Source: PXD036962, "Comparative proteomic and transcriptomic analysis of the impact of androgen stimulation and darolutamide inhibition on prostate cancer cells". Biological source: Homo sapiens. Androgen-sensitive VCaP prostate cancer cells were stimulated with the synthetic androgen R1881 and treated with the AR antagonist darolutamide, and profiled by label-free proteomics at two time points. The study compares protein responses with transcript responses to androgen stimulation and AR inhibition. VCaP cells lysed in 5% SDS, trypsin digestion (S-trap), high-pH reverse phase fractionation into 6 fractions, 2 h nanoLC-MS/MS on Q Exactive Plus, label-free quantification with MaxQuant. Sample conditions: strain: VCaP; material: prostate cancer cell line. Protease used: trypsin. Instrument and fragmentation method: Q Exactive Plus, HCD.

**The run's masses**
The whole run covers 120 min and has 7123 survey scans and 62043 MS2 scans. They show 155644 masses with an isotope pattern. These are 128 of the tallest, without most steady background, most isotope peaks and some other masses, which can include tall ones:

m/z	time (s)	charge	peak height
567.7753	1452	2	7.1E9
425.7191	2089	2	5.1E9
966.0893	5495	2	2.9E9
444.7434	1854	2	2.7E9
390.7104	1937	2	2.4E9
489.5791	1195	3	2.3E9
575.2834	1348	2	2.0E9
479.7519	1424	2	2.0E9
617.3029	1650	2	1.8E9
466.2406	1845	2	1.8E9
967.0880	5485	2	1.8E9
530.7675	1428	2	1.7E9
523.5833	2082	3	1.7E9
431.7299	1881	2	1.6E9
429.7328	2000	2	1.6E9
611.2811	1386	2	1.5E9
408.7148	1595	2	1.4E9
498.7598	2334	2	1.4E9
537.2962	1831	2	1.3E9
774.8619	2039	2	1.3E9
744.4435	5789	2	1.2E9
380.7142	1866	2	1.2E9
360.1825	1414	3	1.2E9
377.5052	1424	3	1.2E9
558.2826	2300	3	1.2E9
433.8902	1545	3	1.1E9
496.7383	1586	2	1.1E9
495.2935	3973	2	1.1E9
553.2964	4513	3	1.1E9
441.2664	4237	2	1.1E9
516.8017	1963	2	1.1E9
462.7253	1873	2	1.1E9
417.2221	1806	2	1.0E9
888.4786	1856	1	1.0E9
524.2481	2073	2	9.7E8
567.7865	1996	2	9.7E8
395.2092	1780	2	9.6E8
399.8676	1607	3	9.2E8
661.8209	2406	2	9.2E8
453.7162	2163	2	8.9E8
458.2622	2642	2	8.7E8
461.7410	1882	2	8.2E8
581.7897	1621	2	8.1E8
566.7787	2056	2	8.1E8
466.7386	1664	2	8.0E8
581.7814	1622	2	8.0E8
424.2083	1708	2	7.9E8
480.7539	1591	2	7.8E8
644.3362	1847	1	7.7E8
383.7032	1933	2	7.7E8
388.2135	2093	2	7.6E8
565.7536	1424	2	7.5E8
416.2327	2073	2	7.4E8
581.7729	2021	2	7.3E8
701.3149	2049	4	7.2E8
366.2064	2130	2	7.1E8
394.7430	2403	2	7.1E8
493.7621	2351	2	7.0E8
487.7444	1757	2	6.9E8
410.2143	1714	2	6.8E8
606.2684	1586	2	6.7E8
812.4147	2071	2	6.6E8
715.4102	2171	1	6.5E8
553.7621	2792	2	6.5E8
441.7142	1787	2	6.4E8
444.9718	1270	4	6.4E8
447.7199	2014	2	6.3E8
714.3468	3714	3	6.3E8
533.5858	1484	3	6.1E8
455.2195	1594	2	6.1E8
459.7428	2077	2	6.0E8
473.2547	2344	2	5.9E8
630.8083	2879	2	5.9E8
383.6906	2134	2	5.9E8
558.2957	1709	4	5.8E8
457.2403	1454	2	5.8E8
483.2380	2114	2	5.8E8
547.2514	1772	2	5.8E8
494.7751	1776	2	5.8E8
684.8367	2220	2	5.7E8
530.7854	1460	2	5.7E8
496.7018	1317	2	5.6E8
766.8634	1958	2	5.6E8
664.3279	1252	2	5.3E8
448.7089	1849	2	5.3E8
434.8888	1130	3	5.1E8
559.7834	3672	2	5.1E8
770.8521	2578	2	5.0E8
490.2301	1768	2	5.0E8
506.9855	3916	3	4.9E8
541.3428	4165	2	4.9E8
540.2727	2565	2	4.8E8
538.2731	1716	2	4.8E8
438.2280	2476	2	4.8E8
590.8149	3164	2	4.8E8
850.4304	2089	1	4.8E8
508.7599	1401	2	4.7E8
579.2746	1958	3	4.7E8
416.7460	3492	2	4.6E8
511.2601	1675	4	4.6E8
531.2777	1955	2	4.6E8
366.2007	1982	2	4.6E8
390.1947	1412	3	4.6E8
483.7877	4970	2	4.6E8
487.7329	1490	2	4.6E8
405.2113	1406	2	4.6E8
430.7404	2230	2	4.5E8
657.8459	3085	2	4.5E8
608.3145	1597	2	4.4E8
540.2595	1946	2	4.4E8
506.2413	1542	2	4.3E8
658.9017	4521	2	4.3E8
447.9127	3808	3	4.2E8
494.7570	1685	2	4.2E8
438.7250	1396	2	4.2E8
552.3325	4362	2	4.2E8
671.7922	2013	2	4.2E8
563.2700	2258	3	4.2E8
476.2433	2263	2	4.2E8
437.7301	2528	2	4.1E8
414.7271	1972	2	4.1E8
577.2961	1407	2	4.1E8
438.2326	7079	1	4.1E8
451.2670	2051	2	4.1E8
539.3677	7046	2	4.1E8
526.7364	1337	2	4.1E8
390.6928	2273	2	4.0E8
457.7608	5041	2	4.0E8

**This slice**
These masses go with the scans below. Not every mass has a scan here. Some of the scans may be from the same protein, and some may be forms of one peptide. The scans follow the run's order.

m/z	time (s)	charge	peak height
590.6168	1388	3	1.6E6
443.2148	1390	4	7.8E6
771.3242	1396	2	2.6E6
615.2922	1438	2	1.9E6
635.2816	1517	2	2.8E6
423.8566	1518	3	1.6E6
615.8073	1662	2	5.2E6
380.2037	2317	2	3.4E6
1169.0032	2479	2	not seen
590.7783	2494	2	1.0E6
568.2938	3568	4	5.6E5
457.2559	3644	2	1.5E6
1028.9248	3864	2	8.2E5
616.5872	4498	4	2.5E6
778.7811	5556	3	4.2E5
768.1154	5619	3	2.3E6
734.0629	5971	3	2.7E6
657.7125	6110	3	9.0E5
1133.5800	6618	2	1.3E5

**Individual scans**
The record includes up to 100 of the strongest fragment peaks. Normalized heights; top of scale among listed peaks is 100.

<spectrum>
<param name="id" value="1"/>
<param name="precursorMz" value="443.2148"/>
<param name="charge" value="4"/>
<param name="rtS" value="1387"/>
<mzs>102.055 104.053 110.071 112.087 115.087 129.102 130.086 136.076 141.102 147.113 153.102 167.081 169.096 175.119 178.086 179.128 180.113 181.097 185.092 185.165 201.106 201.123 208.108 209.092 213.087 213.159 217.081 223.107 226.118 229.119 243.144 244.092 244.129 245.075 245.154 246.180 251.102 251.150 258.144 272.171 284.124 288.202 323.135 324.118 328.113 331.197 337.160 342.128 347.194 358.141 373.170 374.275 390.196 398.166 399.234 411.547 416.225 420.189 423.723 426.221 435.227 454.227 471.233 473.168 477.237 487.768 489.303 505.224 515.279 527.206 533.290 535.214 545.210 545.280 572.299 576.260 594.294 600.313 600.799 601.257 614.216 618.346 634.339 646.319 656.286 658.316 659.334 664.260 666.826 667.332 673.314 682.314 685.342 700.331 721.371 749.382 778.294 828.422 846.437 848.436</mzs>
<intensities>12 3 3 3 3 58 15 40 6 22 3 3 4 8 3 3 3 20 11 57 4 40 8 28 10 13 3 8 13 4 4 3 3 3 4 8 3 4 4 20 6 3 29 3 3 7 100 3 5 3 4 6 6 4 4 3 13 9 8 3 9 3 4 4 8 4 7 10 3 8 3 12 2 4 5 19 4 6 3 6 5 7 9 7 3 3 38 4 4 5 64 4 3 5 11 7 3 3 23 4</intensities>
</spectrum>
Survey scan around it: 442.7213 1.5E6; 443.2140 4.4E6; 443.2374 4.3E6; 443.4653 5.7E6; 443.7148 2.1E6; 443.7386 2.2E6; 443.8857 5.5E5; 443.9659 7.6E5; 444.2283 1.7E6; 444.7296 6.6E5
Peak identities: [(129.102, "y1-H2O"), (323.135, "b3-H2O"), (209.092, "b2-NH3"), (846.437, "y7"), (147.113, "y1"), (130.086, "y1-NH3"), (226.118, "b2"), (535.214, "b5-H2O"), (102.055, "Imm-E"), (420.189, "b4-H2O"), (208.108, "b2-H2O"), (423.723, "y7++"), (246.180, "y2"), (477.237, "y12+++"), (749.382, "y6"), (618.346, "y5"), (489.303, "y4"), (374.275, "y3"), (700.331, "PMEDKV internal"), (667.332, "y11++ 13C"), (666.826, "y11++"), (664.260, "b6-H2O"), (473.168, "PMED internal"), (245.154, "y4++"), (487.768, "y8++"), (373.170, "EDK internal"), (600.799, "y10-NH3++"), (104.053, "Imm-M"), (658.316, "y11-NH3++"), (778.294, "b7-H2O"), (324.118, "b3-NH3"), (828.422, "y7-H2O"), (342.128, "PDE internal"), (179.128, "y3-NH3++"), (328.113, "DPD internal"), (358.141, "PME internal")]
Call: QPDPDENKPMEDKVK (0.99)
Likely also present: LVPADNEK (2+), giving b2 213.159, y3 390.196, y4 505.224, y5 576.260, y6 673.314

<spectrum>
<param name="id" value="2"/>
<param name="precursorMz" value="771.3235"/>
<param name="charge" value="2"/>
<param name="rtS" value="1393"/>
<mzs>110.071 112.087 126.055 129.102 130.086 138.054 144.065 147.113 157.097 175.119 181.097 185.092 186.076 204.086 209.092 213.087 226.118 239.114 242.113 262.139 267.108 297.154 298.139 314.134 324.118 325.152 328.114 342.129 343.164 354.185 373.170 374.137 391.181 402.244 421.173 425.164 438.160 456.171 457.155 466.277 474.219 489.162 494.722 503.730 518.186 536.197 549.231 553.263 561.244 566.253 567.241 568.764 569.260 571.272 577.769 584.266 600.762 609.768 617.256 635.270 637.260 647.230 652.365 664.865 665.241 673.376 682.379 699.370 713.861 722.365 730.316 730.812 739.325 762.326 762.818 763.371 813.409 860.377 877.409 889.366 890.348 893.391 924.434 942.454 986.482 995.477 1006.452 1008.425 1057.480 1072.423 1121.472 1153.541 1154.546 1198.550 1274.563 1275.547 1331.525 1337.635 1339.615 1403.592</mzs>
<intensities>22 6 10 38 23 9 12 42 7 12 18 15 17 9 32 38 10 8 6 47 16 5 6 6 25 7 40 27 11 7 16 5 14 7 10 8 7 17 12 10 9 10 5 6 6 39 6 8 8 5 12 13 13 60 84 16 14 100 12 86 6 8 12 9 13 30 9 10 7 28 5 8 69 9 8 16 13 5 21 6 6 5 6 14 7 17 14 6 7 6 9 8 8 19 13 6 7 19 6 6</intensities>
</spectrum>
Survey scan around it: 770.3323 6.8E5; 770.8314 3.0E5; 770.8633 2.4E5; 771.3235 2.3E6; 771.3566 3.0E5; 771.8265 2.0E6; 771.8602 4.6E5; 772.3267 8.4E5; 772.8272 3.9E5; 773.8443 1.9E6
Peak identities: [(609.768, "y10++"), (635.270, "y5"), (577.769, "y10-CH4SO++"), (739.325, "prec-CH4SO++"), (571.272, "y5-CH4SO"), (262.139, "y2"), (147.113, "y1"), (328.114, "DPD internal"), (536.197, "b5"), (129.102, "y1-H2O"), (209.092, "b2"), (342.129, "PDE internal"), (324.118, "b3"), (130.086, "y1-NH3"), (877.409, "y7"), (181.097, "a2"), (456.171, "PDEN internal"), (763.371, "y6"), (373.170, "y3-H2O"), (584.266, "PDENK internal"), (600.762, "y10-H2O++"), (391.181, "y3"), (942.454, "y8-CH4SO"), (1006.452, "y8"), (813.409, "y7-CH4SO"), (665.241, "b6"), (457.155, "DPDE internal"), (617.256, "y5-H2O"), (421.173, "b4"), (489.162, "PM[Oxidation]ED internal"), (699.370, "y6-CH4SO"), (762.326, "prec-H2O++"), (1121.472, "y9"), (474.219, "y4-CH4SO"), (561.244, "y9++"), (425.164, "PDPD internal"), (647.230, "b6-H2O"), (762.818, "prec-NH3++"), (1057.480, "y9-CH4SO"), (518.186, "b5-H2O"), (503.730, "y8++"), (890.348, "b8-NH3"), (889.366, "b8-H2O"), (494.722, "y8-H2O++"), (860.377, "y7-NH3"), (374.137, "PM[Oxidation]E internal")]
Call: [Gln->pyro-Glu]-QPDPDENKPM[Oxidation]EDK (0.99)

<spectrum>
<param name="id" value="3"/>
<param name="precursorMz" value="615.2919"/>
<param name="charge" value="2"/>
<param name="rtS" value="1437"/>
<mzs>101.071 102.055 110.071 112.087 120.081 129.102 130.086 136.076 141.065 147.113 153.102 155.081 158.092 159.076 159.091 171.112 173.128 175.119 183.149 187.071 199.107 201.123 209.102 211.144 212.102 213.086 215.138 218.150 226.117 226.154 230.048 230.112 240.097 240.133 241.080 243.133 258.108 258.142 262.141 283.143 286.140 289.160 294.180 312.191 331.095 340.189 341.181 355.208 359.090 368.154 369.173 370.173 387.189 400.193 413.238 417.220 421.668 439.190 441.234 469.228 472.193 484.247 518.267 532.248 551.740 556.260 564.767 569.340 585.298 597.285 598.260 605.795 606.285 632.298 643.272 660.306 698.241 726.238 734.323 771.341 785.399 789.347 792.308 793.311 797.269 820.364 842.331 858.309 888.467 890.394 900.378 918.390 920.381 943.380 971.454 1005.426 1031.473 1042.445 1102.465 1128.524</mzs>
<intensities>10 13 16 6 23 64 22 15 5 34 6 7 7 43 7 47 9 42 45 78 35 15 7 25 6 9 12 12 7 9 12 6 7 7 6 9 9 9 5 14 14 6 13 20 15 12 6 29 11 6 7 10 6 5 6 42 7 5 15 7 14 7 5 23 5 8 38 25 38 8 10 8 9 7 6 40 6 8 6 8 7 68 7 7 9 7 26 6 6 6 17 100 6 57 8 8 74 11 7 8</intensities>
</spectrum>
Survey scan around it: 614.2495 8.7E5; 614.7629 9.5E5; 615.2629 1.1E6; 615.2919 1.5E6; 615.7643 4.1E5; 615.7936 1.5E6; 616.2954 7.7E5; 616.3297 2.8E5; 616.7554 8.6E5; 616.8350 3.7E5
Peak identities: [(918.390, "y7"), (1031.473, "y8"), (789.347, "y6"), (171.112, "a2"), (175.119, "y1"), (417.220, "y3"), (660.306, "y5"), (564.767, "y9++"), (199.107, "b2"), (532.248, "y4"), (312.191, "b3"), (900.378, "y7-H2O"), (441.234, "b4"), (102.055, "Imm-E"), (294.180, "b3-H2O"), (340.189, "PLE internal"), (101.071, "Imm-Q"), (606.285, "prec-H2O++"), (771.341, "y6-H2O"), (597.285, "PLEEQ internal"), (1128.524, "y9"), (469.228, "PLEE internal"), (158.092, "y1-NH3"), (289.160, "y2"), (643.272, "y5-NH3"), (112.087, "Imm-R-NH3"), (413.238, "a4"), (400.193, "y3-NH3")]
Call: TPLEEQDQNR (0.99)

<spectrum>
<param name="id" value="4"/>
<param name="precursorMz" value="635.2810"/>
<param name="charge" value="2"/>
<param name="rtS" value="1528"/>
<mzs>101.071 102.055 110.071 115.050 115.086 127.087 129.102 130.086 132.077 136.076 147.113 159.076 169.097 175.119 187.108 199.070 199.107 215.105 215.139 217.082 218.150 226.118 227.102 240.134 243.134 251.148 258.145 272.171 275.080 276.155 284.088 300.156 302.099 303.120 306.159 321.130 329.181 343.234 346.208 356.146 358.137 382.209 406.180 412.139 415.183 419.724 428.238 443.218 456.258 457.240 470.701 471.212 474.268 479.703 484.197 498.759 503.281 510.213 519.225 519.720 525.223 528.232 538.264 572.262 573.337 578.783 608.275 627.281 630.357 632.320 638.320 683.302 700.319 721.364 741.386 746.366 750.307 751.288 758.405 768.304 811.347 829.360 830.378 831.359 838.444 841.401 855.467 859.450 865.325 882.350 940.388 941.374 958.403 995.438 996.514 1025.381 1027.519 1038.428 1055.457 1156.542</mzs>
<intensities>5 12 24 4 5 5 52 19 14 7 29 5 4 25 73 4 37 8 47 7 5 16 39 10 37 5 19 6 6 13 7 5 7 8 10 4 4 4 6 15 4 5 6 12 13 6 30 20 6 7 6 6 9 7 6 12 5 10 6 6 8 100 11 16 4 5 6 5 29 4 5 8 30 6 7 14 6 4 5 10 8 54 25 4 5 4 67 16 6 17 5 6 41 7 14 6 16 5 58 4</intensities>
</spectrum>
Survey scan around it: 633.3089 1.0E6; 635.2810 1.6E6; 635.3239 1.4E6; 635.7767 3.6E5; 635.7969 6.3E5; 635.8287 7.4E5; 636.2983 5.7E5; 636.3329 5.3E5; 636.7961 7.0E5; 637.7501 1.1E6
Peak identities: [(528.232, "y8++"), (187.108, "a2"), (1055.457, "y8"), (829.360, "y6"), (958.403, "y7"), (700.319, "y5"), (175.119, "y1"), (110.071, "Imm-H"), (443.218, "y3"), (572.262, "y4"), (356.146, "PEE internal"), (415.183, "y6++"), (102.055, "Imm-E"), (306.159, "y2"), (215.105, "b2"), (811.347, "y6-H2O"), (479.703, "y7++"), (519.720, "y8-NH3++"), (750.307, "PEEQEH internal"), (941.374, "y7-NH3"), (519.225, "y8-H2O++"), (406.180, "y6-H2O++"), (470.701, "y7-H2O++"), (1038.428, "y8-NH3"), (940.388, "y7-H2O"), (101.071, "Imm-Q")]
Call: DVPEEQEHMR (0.99)

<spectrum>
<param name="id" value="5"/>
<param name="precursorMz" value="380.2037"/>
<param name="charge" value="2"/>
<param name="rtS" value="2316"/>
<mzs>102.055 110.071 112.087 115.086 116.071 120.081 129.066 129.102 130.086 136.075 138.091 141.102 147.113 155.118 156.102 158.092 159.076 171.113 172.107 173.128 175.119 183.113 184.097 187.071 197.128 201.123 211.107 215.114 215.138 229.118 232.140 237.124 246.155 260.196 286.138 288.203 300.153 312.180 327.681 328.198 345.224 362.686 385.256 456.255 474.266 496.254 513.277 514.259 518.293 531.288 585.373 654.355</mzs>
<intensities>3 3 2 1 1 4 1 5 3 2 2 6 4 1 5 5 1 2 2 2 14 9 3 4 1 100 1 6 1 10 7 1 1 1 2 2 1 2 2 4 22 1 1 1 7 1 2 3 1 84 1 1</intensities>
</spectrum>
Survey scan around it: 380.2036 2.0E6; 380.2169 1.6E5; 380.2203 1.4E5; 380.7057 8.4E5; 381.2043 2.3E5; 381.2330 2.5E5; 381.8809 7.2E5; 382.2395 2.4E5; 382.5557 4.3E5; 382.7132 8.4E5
Peak identities: [(201.123, "a2"), (531.288, "y5"), (345.224, "y3"), (175.119, "y1"), (229.118, "b2"), (474.266, "y4"), (232.140, "y2"), (215.114, "y2-NH3"), (158.092, "y1-NH3"), (187.071, "GE internal"), (328.198, "y3-NH3"), (514.259, "y5-NH3"), (102.055, "Imm-E"), (513.277, "y5-H2O"), (112.087, "Imm-R-NH3"), (286.138, "b3"), (171.113, "LG internal"), (300.153, "LGE internal"), (456.255, "y4-H2O"), (211.107, "b2-H2O"), (159.076, "GE-CO internal")]
Call: DLGEIGR (0.95)

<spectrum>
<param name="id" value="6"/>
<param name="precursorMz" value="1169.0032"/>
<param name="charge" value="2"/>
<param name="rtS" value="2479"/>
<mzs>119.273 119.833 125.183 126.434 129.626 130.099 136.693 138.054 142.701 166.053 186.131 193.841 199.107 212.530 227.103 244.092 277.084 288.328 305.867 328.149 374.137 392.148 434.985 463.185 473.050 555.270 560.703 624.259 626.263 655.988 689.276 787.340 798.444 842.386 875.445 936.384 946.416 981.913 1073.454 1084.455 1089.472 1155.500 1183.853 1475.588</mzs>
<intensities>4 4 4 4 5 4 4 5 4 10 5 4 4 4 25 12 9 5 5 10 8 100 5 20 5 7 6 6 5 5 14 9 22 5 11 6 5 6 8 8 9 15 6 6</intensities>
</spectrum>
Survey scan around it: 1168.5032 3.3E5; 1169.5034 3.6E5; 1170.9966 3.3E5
Peak identities: none
Call: no confident match

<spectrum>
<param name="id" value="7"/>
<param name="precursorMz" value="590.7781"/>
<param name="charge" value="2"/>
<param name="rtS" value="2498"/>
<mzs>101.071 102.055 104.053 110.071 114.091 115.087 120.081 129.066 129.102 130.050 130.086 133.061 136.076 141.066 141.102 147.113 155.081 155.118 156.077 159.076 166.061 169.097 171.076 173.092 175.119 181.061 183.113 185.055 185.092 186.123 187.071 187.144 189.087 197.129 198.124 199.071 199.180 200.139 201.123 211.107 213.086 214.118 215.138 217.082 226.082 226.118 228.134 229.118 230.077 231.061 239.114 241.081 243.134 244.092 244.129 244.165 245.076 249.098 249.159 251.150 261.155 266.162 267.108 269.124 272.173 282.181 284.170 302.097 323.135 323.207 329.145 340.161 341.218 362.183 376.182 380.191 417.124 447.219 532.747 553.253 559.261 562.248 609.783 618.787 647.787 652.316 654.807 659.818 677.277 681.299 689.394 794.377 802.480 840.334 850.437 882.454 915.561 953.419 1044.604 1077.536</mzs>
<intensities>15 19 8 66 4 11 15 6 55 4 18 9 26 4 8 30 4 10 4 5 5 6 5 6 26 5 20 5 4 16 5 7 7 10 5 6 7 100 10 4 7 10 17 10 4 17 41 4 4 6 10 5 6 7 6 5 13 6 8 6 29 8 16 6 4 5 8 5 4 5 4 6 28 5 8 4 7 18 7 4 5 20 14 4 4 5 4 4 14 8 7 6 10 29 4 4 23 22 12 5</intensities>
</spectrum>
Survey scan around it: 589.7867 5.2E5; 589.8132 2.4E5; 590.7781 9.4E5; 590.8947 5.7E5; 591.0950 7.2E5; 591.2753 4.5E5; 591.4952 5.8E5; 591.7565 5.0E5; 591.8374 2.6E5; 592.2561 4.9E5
Peak identities: [(200.139, "a2"), (129.102, "y1-H2O"), (228.134, "b2"), (147.113, "y1"), (840.334, "y7"), (261.155, "y2"), (341.218, "b3"), (136.076, "Imm-Y"), (953.419, "y8"), (562.248, "y5"), (130.086, "y1-NH3"), (447.219, "y4"), (677.277, "y6"), (376.182, "y3"), (417.124, "DN[Deamidated]AD internal"), (244.129, "y2-NH3"), (302.097, "DN[Deamidated]A internal"), (323.207, "b3-H2O"), (211.107, "b2-NH3")]
Call: NLIYDN[Deamidated]ADNK (0.99)

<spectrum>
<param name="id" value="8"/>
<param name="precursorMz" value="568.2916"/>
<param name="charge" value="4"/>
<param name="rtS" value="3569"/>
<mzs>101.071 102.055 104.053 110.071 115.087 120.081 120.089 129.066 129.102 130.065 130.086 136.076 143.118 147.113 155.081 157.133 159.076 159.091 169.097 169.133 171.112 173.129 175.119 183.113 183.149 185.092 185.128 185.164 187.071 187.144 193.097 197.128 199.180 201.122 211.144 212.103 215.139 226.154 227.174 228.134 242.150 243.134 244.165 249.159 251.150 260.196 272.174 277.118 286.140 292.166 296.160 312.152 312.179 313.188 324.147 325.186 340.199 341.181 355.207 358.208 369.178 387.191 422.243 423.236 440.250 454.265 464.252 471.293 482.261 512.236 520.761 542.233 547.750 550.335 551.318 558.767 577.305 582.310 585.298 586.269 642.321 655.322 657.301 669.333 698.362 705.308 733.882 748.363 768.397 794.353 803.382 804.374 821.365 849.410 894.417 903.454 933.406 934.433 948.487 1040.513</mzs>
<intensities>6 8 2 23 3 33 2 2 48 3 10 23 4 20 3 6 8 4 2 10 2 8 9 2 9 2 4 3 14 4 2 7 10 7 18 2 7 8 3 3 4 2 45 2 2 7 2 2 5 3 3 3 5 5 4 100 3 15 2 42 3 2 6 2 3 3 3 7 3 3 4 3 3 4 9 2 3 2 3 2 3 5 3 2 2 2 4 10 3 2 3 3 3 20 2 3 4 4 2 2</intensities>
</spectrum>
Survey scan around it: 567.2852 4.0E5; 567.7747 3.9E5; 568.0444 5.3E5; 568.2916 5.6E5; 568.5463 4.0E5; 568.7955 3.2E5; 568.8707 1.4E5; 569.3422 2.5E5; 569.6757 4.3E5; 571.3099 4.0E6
Peak identities: none
Call: unknown

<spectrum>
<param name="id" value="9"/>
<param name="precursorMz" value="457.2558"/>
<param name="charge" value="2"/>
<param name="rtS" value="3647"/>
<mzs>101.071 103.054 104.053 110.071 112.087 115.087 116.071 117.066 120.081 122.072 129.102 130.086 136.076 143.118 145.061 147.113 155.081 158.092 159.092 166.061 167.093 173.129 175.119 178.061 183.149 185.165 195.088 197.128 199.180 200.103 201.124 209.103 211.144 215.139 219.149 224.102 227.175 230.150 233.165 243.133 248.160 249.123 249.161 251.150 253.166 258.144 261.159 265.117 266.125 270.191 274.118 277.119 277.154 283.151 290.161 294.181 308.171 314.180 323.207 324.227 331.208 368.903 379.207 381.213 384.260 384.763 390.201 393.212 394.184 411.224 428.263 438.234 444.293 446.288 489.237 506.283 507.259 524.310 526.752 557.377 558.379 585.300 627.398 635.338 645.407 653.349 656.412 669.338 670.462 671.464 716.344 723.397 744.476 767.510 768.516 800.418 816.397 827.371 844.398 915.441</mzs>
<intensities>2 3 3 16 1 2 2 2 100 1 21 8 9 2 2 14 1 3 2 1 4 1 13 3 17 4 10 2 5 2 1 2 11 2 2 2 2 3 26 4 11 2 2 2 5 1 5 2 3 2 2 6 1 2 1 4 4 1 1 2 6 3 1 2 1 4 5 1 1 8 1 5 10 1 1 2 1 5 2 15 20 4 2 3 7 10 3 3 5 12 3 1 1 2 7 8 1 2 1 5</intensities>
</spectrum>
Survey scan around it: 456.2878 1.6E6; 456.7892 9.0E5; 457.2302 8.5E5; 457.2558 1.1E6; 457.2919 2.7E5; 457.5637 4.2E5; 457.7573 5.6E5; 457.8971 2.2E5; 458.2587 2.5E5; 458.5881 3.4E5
Peak identities: [(120.081, "Imm-F"), (233.165, "a2"), (129.102, "y1-H2O"), (147.113, "y1"), (248.160, "y2"), (653.349, "y5"), (136.076, "Imm-Y"), (130.086, "y1-NH3"), (800.418, "y6"), (411.224, "y3"), (524.310, "y4"), (390.201, "b3"), (261.159, "b2"), (635.338, "y5-H2O"), (230.150, "y2-H2O"), (393.212, "y3-H2O")]
Call: LFELYTK (0.99)
Likely also present: FLGHAQMFGSFK (3+), giving y2 294.181, y3 381.213, y4 438.234, y5 585.300, y6 716.344, y7 844.398, y8 915.441

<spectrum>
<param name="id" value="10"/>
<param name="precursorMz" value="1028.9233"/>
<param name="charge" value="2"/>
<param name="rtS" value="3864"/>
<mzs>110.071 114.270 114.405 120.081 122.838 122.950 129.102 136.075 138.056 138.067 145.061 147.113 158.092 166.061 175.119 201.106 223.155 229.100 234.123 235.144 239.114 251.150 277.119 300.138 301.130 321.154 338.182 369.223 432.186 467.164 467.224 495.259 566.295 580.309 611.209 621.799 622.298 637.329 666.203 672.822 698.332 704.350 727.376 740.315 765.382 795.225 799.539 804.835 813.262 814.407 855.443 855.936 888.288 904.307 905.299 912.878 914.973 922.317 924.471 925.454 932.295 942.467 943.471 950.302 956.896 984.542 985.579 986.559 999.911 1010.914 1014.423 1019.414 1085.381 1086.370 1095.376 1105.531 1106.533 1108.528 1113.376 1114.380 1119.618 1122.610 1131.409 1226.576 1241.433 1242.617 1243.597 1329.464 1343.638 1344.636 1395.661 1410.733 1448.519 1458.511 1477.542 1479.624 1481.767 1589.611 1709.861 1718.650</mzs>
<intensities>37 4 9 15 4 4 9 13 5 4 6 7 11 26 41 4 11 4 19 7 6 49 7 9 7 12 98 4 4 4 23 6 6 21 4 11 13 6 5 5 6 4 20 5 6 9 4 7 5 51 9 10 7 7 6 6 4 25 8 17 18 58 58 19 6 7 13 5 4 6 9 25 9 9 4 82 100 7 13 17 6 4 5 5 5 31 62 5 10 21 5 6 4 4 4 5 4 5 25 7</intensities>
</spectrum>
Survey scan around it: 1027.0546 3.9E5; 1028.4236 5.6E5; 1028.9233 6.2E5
Peak identities: [(1106.533, "y8 13C"), (338.182, "y2"), (1105.531, "y8"), (943.471, "y7 13C"), (942.467, "y7"), (814.407, "y6"), (175.119, "y1"), (110.071, "Imm-H"), (467.224, "y3"), (580.309, "y4"), (727.376, "y5"), (120.081, "Imm-F"), (136.075, "Imm-Y"), (622.298, "y9++ 13C"), (321.154, "y2-NH3"), (158.092, "y1-NH3"), (621.799, "y9++"), (1343.638, "y10"), (956.896, "y15++"), (145.061, "b2"), (1477.542, "b13"), (611.209, "b6")]
Call: GSSCFECTHYQSFLEYR (0.90)

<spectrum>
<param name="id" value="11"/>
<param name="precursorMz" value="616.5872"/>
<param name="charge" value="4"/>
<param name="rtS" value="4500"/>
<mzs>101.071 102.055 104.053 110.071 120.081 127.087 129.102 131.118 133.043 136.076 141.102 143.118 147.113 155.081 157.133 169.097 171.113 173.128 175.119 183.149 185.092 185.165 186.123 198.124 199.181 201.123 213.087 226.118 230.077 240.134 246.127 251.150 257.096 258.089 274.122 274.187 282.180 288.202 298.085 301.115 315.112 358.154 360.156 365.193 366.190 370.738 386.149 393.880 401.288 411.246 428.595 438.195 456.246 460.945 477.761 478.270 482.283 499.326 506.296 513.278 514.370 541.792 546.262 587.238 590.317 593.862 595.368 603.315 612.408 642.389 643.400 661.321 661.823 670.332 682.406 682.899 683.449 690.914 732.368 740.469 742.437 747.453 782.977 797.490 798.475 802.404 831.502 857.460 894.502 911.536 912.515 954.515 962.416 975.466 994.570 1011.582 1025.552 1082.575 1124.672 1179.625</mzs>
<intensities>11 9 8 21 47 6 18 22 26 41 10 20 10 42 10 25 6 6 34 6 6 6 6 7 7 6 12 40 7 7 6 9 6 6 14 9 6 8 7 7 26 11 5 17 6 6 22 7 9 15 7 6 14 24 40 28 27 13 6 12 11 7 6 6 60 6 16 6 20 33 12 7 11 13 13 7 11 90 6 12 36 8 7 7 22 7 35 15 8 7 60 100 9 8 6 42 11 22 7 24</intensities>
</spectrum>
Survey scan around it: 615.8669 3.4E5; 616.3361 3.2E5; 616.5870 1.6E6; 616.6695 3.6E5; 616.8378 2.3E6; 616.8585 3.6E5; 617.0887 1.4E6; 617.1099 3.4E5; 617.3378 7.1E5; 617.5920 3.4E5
Peak identities: [(954.515, "y8"), (912.515, "b9"), (590.317, "y11++"), (120.081, "Imm-F"), (155.081, "PG internal"), (1011.582, "b10"), (226.118, "PGA internal"), (477.761, "y8++"), (742.437, "y6"), (175.119, "y1"), (482.283, "y4"), (315.112, "C[Carbamidomethyl]PG internal"), (133.043, "Imm-C(cam)"), (169.097, "b2-NH3"), (1179.625, "y11"), (386.149, "C[Carbamidomethyl]PGA internal"), (798.475, "b8"), (1082.575, "y10"), (110.071, "Imm-H"), (612.408, "b6"), (595.368, "y5"), (857.460, "y7"), (411.246, "y3"), (274.122, "IC[Carbamidomethyl] internal"), (499.326, "b5"), (670.332, "y12++"), (513.278, "y9++"), (213.087, "PD internal"), (1025.552, "y9"), (661.823, "y12-NH3++"), (683.449, "b7"), (274.187, "y2"), (894.502, "b9-H2O"), (1124.672, "b11"), (541.792, "y10++"), (230.077, "DN internal"), (393.880, "y11+++"), (301.115, "ADN internal"), (661.321, "y12-H2O++"), (246.127, "IC[Carbamidomethyl]-CO internal"), (201.123, "TV internal"), (186.123, "b2"), (258.089, "C[Carbamidomethyl]P internal"), (173.128, "TV-CO internal"), (127.087, "PG-CO internal"), (506.296, "b10++"), (185.092, "PD-CO internal"), (438.195, "PGAPD internal"), (360.156, "PDF internal")]
Call: KGTVLLADNVIC[Carbamidomethyl]PGAPDFLAHVR (0.99)

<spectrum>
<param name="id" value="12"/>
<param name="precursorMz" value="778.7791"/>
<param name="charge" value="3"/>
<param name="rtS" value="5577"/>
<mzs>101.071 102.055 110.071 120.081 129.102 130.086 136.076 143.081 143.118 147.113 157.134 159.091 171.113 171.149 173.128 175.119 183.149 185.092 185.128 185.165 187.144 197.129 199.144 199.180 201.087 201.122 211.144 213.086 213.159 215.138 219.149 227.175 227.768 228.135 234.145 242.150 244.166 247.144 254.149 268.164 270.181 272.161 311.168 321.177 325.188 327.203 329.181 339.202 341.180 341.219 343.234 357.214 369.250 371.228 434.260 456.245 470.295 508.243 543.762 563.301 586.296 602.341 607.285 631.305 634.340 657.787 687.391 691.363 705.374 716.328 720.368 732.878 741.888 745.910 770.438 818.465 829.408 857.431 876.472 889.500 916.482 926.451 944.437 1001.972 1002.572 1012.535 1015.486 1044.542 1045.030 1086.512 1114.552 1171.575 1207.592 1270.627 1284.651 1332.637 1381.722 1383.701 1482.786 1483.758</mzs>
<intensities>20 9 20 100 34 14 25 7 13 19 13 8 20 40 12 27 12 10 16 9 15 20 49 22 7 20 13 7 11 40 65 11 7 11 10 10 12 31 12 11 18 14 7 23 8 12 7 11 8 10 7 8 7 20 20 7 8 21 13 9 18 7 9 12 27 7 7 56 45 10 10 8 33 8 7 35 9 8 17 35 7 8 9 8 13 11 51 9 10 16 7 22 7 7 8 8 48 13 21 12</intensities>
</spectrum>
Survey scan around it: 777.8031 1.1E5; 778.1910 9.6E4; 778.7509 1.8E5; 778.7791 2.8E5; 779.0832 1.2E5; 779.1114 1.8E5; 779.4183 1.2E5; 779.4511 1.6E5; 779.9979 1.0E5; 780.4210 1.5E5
Peak identities: [(691.363, "y12++"), (1015.486, "y8"), (199.144, "b2"), (1381.722, "y12"), (171.149, "a2"), (741.888, "y13++"), (175.119, "y1"), (1171.575, "y10"), (508.243, "y8++"), (1482.786, "y13"), (371.228, "VITG internal"), (110.071, "Imm-H"), (586.296, "y10++"), (270.181, "GLV internal"), (876.472, "y16++"), (272.161, "ITG internal"), (327.203, "LGVG internal"), (254.149, "ITG-H2O internal"), (268.164, "PLG internal"), (228.135, "GIG internal"), (720.368, "y5"), (341.219, "GIGL internal"), (607.285, "y4"), (470.295, "b5"), (1284.651, "y11"), (732.878, "y13-H2O++"), (159.091, "Imm-W"), (857.431, "y6"), (329.181, "TGIG internal"), (1114.552, "y9")]
Call: VVITGIGLVTPLGVGTHLVW[Dioxidation]DR (0.85)

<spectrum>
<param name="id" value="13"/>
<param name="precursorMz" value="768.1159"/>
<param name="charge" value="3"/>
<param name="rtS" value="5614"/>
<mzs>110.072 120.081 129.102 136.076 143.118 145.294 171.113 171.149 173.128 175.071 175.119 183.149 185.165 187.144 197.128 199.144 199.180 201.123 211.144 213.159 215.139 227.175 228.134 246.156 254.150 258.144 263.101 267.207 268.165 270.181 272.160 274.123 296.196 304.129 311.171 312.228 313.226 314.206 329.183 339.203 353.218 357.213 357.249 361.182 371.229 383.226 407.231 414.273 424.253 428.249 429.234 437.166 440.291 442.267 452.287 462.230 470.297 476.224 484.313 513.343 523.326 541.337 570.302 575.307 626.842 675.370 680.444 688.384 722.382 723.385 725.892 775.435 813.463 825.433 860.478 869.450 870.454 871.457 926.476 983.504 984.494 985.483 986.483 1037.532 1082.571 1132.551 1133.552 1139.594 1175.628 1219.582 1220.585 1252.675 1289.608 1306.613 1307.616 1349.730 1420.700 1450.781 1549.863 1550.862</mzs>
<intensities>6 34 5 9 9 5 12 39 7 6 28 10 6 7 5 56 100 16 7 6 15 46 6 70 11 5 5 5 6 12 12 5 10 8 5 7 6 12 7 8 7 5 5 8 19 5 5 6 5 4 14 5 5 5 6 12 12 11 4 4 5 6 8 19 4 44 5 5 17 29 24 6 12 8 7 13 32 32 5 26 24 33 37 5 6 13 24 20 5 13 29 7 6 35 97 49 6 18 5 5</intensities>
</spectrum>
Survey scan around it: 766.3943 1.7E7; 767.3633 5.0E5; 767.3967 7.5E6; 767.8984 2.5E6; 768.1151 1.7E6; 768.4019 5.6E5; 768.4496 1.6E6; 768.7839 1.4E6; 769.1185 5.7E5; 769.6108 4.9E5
Relative to scan 12, this peptide measures about 31.99 Da lighter. Shared peaks include that scan's b2, b5 and y1. Shifted by that mass: that scan's y5 to 688.384, y6 to 825.433, y8 to 983.504, y9 to 1082.571, y10 to 1139.594.
Peak identities: [(199.144, "b2"), (1349.730, "y12"), (675.370, "y12++"), (171.149, "a2"), (175.119, "y1"), (983.504, "y8"), (725.892, "y13++"), (1139.594, "y10"), (371.229, "VITG internal"), (1450.781, "y13"), (270.181, "GLV internal"), (470.297, "b5"), (272.160, "ITG internal"), (314.206, "VIT internal"), (476.224, "y3"), (254.150, "ITG-H2O internal"), (296.196, "VIT-H2O internal"), (570.302, "y10++"), (825.433, "y6"), (312.228, "b3"), (860.478, "y16++"), (329.183, "TGIG internal"), (1252.675, "y11"), (1082.571, "y9"), (110.072, "Imm-H"), (452.287, "b5-H2O"), (228.134, "GIG internal"), (775.435, "y14++"), (268.165, "PLG internal"), (926.476, "y7"), (688.384, "y5"), (424.253, "PLGVG internal"), (258.144, "VGT internal"), (626.842, "y11++")]
Call: VVITGIGLVTPLGVGTHLVWDR (0.99)

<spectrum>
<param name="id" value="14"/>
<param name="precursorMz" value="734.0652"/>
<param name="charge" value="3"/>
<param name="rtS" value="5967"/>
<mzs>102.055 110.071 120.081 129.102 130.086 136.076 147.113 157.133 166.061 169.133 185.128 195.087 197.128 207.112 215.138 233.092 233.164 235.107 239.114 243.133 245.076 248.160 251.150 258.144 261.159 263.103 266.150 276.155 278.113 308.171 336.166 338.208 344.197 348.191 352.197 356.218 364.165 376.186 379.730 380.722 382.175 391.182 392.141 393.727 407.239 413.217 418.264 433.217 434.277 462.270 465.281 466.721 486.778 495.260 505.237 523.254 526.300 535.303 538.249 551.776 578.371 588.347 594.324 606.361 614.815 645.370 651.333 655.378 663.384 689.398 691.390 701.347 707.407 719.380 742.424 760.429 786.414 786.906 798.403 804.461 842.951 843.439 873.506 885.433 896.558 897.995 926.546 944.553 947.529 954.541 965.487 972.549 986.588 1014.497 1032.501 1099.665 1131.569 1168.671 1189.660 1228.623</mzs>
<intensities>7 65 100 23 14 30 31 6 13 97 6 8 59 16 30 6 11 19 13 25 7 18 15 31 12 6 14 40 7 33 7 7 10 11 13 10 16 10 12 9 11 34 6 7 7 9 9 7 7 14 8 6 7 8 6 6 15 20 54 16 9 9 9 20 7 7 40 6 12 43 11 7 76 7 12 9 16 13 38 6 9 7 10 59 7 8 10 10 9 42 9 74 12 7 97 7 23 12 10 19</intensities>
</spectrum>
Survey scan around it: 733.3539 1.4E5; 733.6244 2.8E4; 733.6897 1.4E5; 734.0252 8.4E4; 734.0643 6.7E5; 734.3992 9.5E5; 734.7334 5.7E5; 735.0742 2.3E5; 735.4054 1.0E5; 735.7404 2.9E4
Peak identities: [(120.081, "Imm-F"), (169.133, "PV-CO internal"), (1032.501, "y8"), (707.407, "b6"), (972.549, "b9"), (110.071, "Imm-H"), (885.433, "y7"), (197.128, "PV internal"), (538.249, "y4"), (689.398, "b6-H2O"), (954.541, "b9-H2O"), (276.155, "y2"), (651.333, "y5"), (798.403, "y6"), (391.182, "y3"), (258.144, "y2-H2O"), (147.113, "y1"), (215.138, "a2"), (243.133, "b2"), (1131.569, "y9"), (129.102, "y1-H2O"), (606.361, "b5"), (535.303, "b10++"), (235.107, "FS internal"), (1228.623, "y10"), (207.112, "FS-CO internal"), (364.165, "FSF-H2O internal"), (526.300, "b10-H2O++"), (251.150, "LH internal"), (462.270, "PPAPV internal"), (266.150, "PPA internal"), (130.086, "y1-NH3"), (239.114, "HT internal"), (352.197, "LHT internal"), (1168.671, "b11"), (261.159, "FL internal"), (382.175, "FSF internal"), (233.164, "FL-CO internal"), (348.191, "SFL internal"), (344.197, "PVF internal"), (944.553, "a9"), (356.218, "b3"), (376.186, "LFD internal"), (588.347, "b5-H2O"), (465.281, "ILHT internal"), (495.260, "FSFL internal"), (1014.497, "y8-H2O"), (338.208, "b3-H2O"), (433.217, "HTPP internal"), (614.815, "y10++"), (486.778, "b9++"), (102.055, "a1"), (245.076, "DE internal"), (336.166, "HTP internal"), (393.727, "b7-H2O++"), (804.461, "b7"), (523.254, "FLFD internal"), (263.103, "FD internal")]
Call: ELILHTPPAPVFSFLFDEK (0.99)

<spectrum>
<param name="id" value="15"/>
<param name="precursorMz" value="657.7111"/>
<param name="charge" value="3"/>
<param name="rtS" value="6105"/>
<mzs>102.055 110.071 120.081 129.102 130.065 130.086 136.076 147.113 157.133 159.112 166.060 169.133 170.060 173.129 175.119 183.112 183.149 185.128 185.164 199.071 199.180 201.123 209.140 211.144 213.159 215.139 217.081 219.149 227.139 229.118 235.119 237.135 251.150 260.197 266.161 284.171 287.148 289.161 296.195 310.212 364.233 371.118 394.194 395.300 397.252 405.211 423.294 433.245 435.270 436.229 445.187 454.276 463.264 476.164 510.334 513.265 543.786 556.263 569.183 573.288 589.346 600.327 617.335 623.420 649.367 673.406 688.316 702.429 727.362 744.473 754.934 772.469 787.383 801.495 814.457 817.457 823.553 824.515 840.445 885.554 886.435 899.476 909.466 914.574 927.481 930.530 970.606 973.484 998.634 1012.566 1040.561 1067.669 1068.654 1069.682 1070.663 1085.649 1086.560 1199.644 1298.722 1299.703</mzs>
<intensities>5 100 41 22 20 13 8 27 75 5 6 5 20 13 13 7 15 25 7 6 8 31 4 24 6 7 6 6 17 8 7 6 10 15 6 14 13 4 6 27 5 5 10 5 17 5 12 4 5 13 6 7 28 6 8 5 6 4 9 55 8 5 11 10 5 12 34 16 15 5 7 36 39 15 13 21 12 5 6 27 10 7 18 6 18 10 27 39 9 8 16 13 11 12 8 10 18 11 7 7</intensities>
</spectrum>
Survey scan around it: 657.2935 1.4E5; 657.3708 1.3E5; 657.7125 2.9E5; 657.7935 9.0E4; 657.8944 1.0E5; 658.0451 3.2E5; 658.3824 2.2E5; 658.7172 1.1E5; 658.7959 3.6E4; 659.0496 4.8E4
Peak identities: [(110.071, "Imm-H"), (573.288, "y4"), (120.081, "Imm-F"), (787.383, "y6"), (973.484, "y8"), (772.469, "b7"), (688.316, "y5"), (463.264, "b4"), (885.554, "b8"), (310.212, "PLV internal"), (1086.560, "y9"), (227.139, "b2"), (175.119, "y1"), (814.457, "y14-H2O++"), (287.148, "y4++"), (1067.669, "b10-H2O"), (436.229, "y3"), (673.406, "b6"), (423.294, "PLVL internal"), (1199.644, "y10"), (394.194, "y6++"), (998.634, "b9"), (1298.722, "y11"), (754.934, "y13++"), (543.786, "y9++"), (600.327, "y10++"), (744.473, "a7"), (435.270, "a4"), (556.263, "y4-NH3"), (289.161, "y2")]
Call: [Formyl]-VVVHPLVLLSVVDHFNR (0.80)

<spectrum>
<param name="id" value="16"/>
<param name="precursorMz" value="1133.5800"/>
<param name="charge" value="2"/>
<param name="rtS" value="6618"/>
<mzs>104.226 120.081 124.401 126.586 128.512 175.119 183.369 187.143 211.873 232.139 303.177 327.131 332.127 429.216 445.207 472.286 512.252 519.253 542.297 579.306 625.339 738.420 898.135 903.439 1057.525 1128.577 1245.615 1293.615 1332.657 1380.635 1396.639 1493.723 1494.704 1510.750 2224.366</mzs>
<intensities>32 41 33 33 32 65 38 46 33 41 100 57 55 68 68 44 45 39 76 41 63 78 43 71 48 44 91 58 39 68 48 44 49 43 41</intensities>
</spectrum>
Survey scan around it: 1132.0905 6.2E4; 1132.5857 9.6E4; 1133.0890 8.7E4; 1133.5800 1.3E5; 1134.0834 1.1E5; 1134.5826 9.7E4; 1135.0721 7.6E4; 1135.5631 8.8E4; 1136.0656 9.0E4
Peak identities: [(303.177, "y3"), (1245.615, "y13-CH4SO"), (738.420, "b7-H2O"), (542.297, "PSMLI internal"), (429.216, "LPSM internal"), (175.119, "y1"), (625.339, "b6-H2O"), (1396.639, "y14"), (187.143, "a2"), (512.252, "b5-H2O"), (232.139, "y2"), (1332.657, "y14-CH4SO"), (519.253, "y5")]
Call: TLPSMLILSGLTAGM[Oxidation]LMTDAGR picked at isotope +1 (0.30) or TLPSMLILSGLTAGMLM[Oxidation]TDAGR picked at isotope +1 (0.20) or TLPSM[Oxidation]LILSGLTAGMLMTDAGR picked at isotope +1 (0.10)
Localization is not certain.

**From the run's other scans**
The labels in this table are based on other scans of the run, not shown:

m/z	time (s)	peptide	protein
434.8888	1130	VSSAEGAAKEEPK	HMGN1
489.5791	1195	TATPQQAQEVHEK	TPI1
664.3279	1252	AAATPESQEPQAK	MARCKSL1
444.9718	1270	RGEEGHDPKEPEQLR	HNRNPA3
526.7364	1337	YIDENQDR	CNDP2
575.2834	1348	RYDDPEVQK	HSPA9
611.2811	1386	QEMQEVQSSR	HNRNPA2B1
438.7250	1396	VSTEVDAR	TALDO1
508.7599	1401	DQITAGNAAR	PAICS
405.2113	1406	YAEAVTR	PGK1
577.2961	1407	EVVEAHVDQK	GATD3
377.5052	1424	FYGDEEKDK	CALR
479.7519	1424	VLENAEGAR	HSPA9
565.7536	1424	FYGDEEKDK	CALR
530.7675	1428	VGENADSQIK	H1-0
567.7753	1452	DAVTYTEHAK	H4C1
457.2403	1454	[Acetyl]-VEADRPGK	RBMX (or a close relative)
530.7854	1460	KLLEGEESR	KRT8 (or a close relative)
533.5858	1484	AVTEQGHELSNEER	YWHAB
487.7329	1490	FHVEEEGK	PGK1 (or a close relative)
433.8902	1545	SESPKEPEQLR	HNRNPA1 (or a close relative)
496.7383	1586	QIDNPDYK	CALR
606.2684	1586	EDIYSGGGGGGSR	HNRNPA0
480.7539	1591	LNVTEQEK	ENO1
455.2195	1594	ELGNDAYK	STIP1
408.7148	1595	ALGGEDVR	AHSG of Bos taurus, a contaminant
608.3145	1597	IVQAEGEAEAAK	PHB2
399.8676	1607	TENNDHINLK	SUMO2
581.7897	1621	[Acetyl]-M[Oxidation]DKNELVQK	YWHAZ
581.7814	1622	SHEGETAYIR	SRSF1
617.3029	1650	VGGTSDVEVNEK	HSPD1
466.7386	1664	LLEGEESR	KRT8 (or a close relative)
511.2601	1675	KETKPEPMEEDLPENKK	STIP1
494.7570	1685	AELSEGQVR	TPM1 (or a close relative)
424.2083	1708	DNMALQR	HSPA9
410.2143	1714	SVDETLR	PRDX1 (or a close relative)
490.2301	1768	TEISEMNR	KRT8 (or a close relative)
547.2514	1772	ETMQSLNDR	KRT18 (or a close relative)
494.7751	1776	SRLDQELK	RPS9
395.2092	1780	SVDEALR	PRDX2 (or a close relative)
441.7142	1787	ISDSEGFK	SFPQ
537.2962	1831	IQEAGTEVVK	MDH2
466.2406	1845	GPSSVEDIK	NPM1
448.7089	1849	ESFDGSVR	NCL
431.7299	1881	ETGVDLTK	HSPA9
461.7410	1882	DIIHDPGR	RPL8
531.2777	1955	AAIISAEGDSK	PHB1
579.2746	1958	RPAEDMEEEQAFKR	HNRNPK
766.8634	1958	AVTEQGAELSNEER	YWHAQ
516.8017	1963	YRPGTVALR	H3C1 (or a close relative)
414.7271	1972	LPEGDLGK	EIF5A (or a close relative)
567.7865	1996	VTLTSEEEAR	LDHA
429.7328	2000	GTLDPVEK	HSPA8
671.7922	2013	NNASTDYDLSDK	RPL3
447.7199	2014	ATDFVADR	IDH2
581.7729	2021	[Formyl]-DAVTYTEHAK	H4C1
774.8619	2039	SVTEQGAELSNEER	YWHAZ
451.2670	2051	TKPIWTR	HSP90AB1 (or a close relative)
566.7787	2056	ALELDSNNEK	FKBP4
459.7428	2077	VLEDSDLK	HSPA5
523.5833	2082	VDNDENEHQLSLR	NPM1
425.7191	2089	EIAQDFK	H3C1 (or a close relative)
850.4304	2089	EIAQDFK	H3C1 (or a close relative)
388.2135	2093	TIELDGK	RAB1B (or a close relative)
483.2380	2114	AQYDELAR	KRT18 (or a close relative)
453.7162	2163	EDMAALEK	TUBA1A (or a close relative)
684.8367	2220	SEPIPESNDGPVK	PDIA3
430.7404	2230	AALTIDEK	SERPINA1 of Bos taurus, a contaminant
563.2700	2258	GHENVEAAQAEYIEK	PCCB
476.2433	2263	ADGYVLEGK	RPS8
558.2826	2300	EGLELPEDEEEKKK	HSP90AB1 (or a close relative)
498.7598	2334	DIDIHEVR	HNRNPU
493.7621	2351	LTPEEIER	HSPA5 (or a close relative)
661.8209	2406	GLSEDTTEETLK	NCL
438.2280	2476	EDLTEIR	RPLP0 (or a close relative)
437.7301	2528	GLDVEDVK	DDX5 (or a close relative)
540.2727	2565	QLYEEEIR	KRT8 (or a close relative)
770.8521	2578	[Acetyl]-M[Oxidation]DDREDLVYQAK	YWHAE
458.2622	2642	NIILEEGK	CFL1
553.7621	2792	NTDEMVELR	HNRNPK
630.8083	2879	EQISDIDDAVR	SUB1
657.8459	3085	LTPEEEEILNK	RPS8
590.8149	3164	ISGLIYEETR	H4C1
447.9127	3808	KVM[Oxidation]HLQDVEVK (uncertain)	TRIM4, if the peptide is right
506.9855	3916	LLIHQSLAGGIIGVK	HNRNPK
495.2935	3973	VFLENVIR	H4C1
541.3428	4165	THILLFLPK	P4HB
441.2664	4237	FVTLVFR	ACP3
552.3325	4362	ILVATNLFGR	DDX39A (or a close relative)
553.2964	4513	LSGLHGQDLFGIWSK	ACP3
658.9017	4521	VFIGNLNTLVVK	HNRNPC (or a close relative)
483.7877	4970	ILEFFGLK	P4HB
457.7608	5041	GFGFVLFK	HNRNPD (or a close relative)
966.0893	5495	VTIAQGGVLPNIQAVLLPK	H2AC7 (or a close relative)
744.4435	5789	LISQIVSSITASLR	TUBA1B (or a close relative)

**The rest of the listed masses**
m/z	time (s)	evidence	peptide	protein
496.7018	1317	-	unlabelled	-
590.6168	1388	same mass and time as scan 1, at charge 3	QPDPDENKPMEDKVK	CAST
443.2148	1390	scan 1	QPDPDENKPMEDKVK	CAST
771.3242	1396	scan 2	[Gln->pyro-Glu]-QPDPDENKPM[Oxidation]EDK	CAST
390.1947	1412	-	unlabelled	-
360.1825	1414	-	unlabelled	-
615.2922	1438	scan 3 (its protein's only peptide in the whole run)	TPLEEQDQNR	TUBGCP5 (rests on one peptide)
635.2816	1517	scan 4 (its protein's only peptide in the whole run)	DVPEEQEHMR	AGPAT5 (rests on one peptide)
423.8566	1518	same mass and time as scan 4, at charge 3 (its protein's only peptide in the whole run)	DVPEEQEHMR	AGPAT5 (rests on one peptide)
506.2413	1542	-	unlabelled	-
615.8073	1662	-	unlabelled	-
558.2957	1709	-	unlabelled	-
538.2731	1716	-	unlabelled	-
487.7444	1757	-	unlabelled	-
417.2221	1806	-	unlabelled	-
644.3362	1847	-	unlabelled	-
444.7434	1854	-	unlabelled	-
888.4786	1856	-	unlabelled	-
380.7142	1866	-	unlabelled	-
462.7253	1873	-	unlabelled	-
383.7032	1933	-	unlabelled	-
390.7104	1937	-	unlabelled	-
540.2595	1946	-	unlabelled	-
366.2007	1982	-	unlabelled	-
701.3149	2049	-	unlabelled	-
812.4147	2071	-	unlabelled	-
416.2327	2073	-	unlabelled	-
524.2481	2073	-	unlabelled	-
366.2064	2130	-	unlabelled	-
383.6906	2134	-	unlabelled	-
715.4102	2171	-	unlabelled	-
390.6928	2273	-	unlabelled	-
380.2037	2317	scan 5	DLGEIGR	MAP2K4
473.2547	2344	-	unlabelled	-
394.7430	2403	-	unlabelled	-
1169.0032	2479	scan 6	unlabelled	-
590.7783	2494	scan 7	NLIYDN[Deamidated]ADNK	PKP3
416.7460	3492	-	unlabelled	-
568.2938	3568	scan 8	unlabelled	-
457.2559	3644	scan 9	LFELYTK	UBR7
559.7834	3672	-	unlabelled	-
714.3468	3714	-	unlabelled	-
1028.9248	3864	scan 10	GSSCFECTHYQSFLEYR	COMT
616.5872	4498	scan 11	KGTVLLADNVIC[Carbamidomethyl]PGAPDFLAHVR	COMT
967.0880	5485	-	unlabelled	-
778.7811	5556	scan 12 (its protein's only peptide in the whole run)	VVITGIGLVTPLGVGTHLVW[Dioxidation]DR	OXSM (rests on one peptide)
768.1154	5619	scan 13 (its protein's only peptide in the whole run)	VVITGIGLVTPLGVGTHLVWDR	OXSM (rests on one peptide)
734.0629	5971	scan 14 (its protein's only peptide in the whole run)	ELILHTPPAPVFSFLFDEK	TRIM36 (rests on one peptide)
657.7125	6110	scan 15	[Formyl]-VVVHPLVLLSVVDHFNR (uncertain)	PSMD7, if the peptide is right
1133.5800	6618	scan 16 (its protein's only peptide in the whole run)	TLPSMLILSGLTAGM[Oxidation]LMTDAGR picked at isotope +1 (only a guess)	AGPAT5, if the peptide is right (rests on one peptide)
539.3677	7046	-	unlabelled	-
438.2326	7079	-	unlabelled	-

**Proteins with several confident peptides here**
- Scans 1 and 2: 2 peptides of Calpastatin (CAST, P20810). These scans cover residues 582-596 of its 708 residues.
- Scans 10 and 11: 2 peptides of Catechol O-methyltransferase (COMT, P21964). These scans cover residues 212-251 of its 271 residues.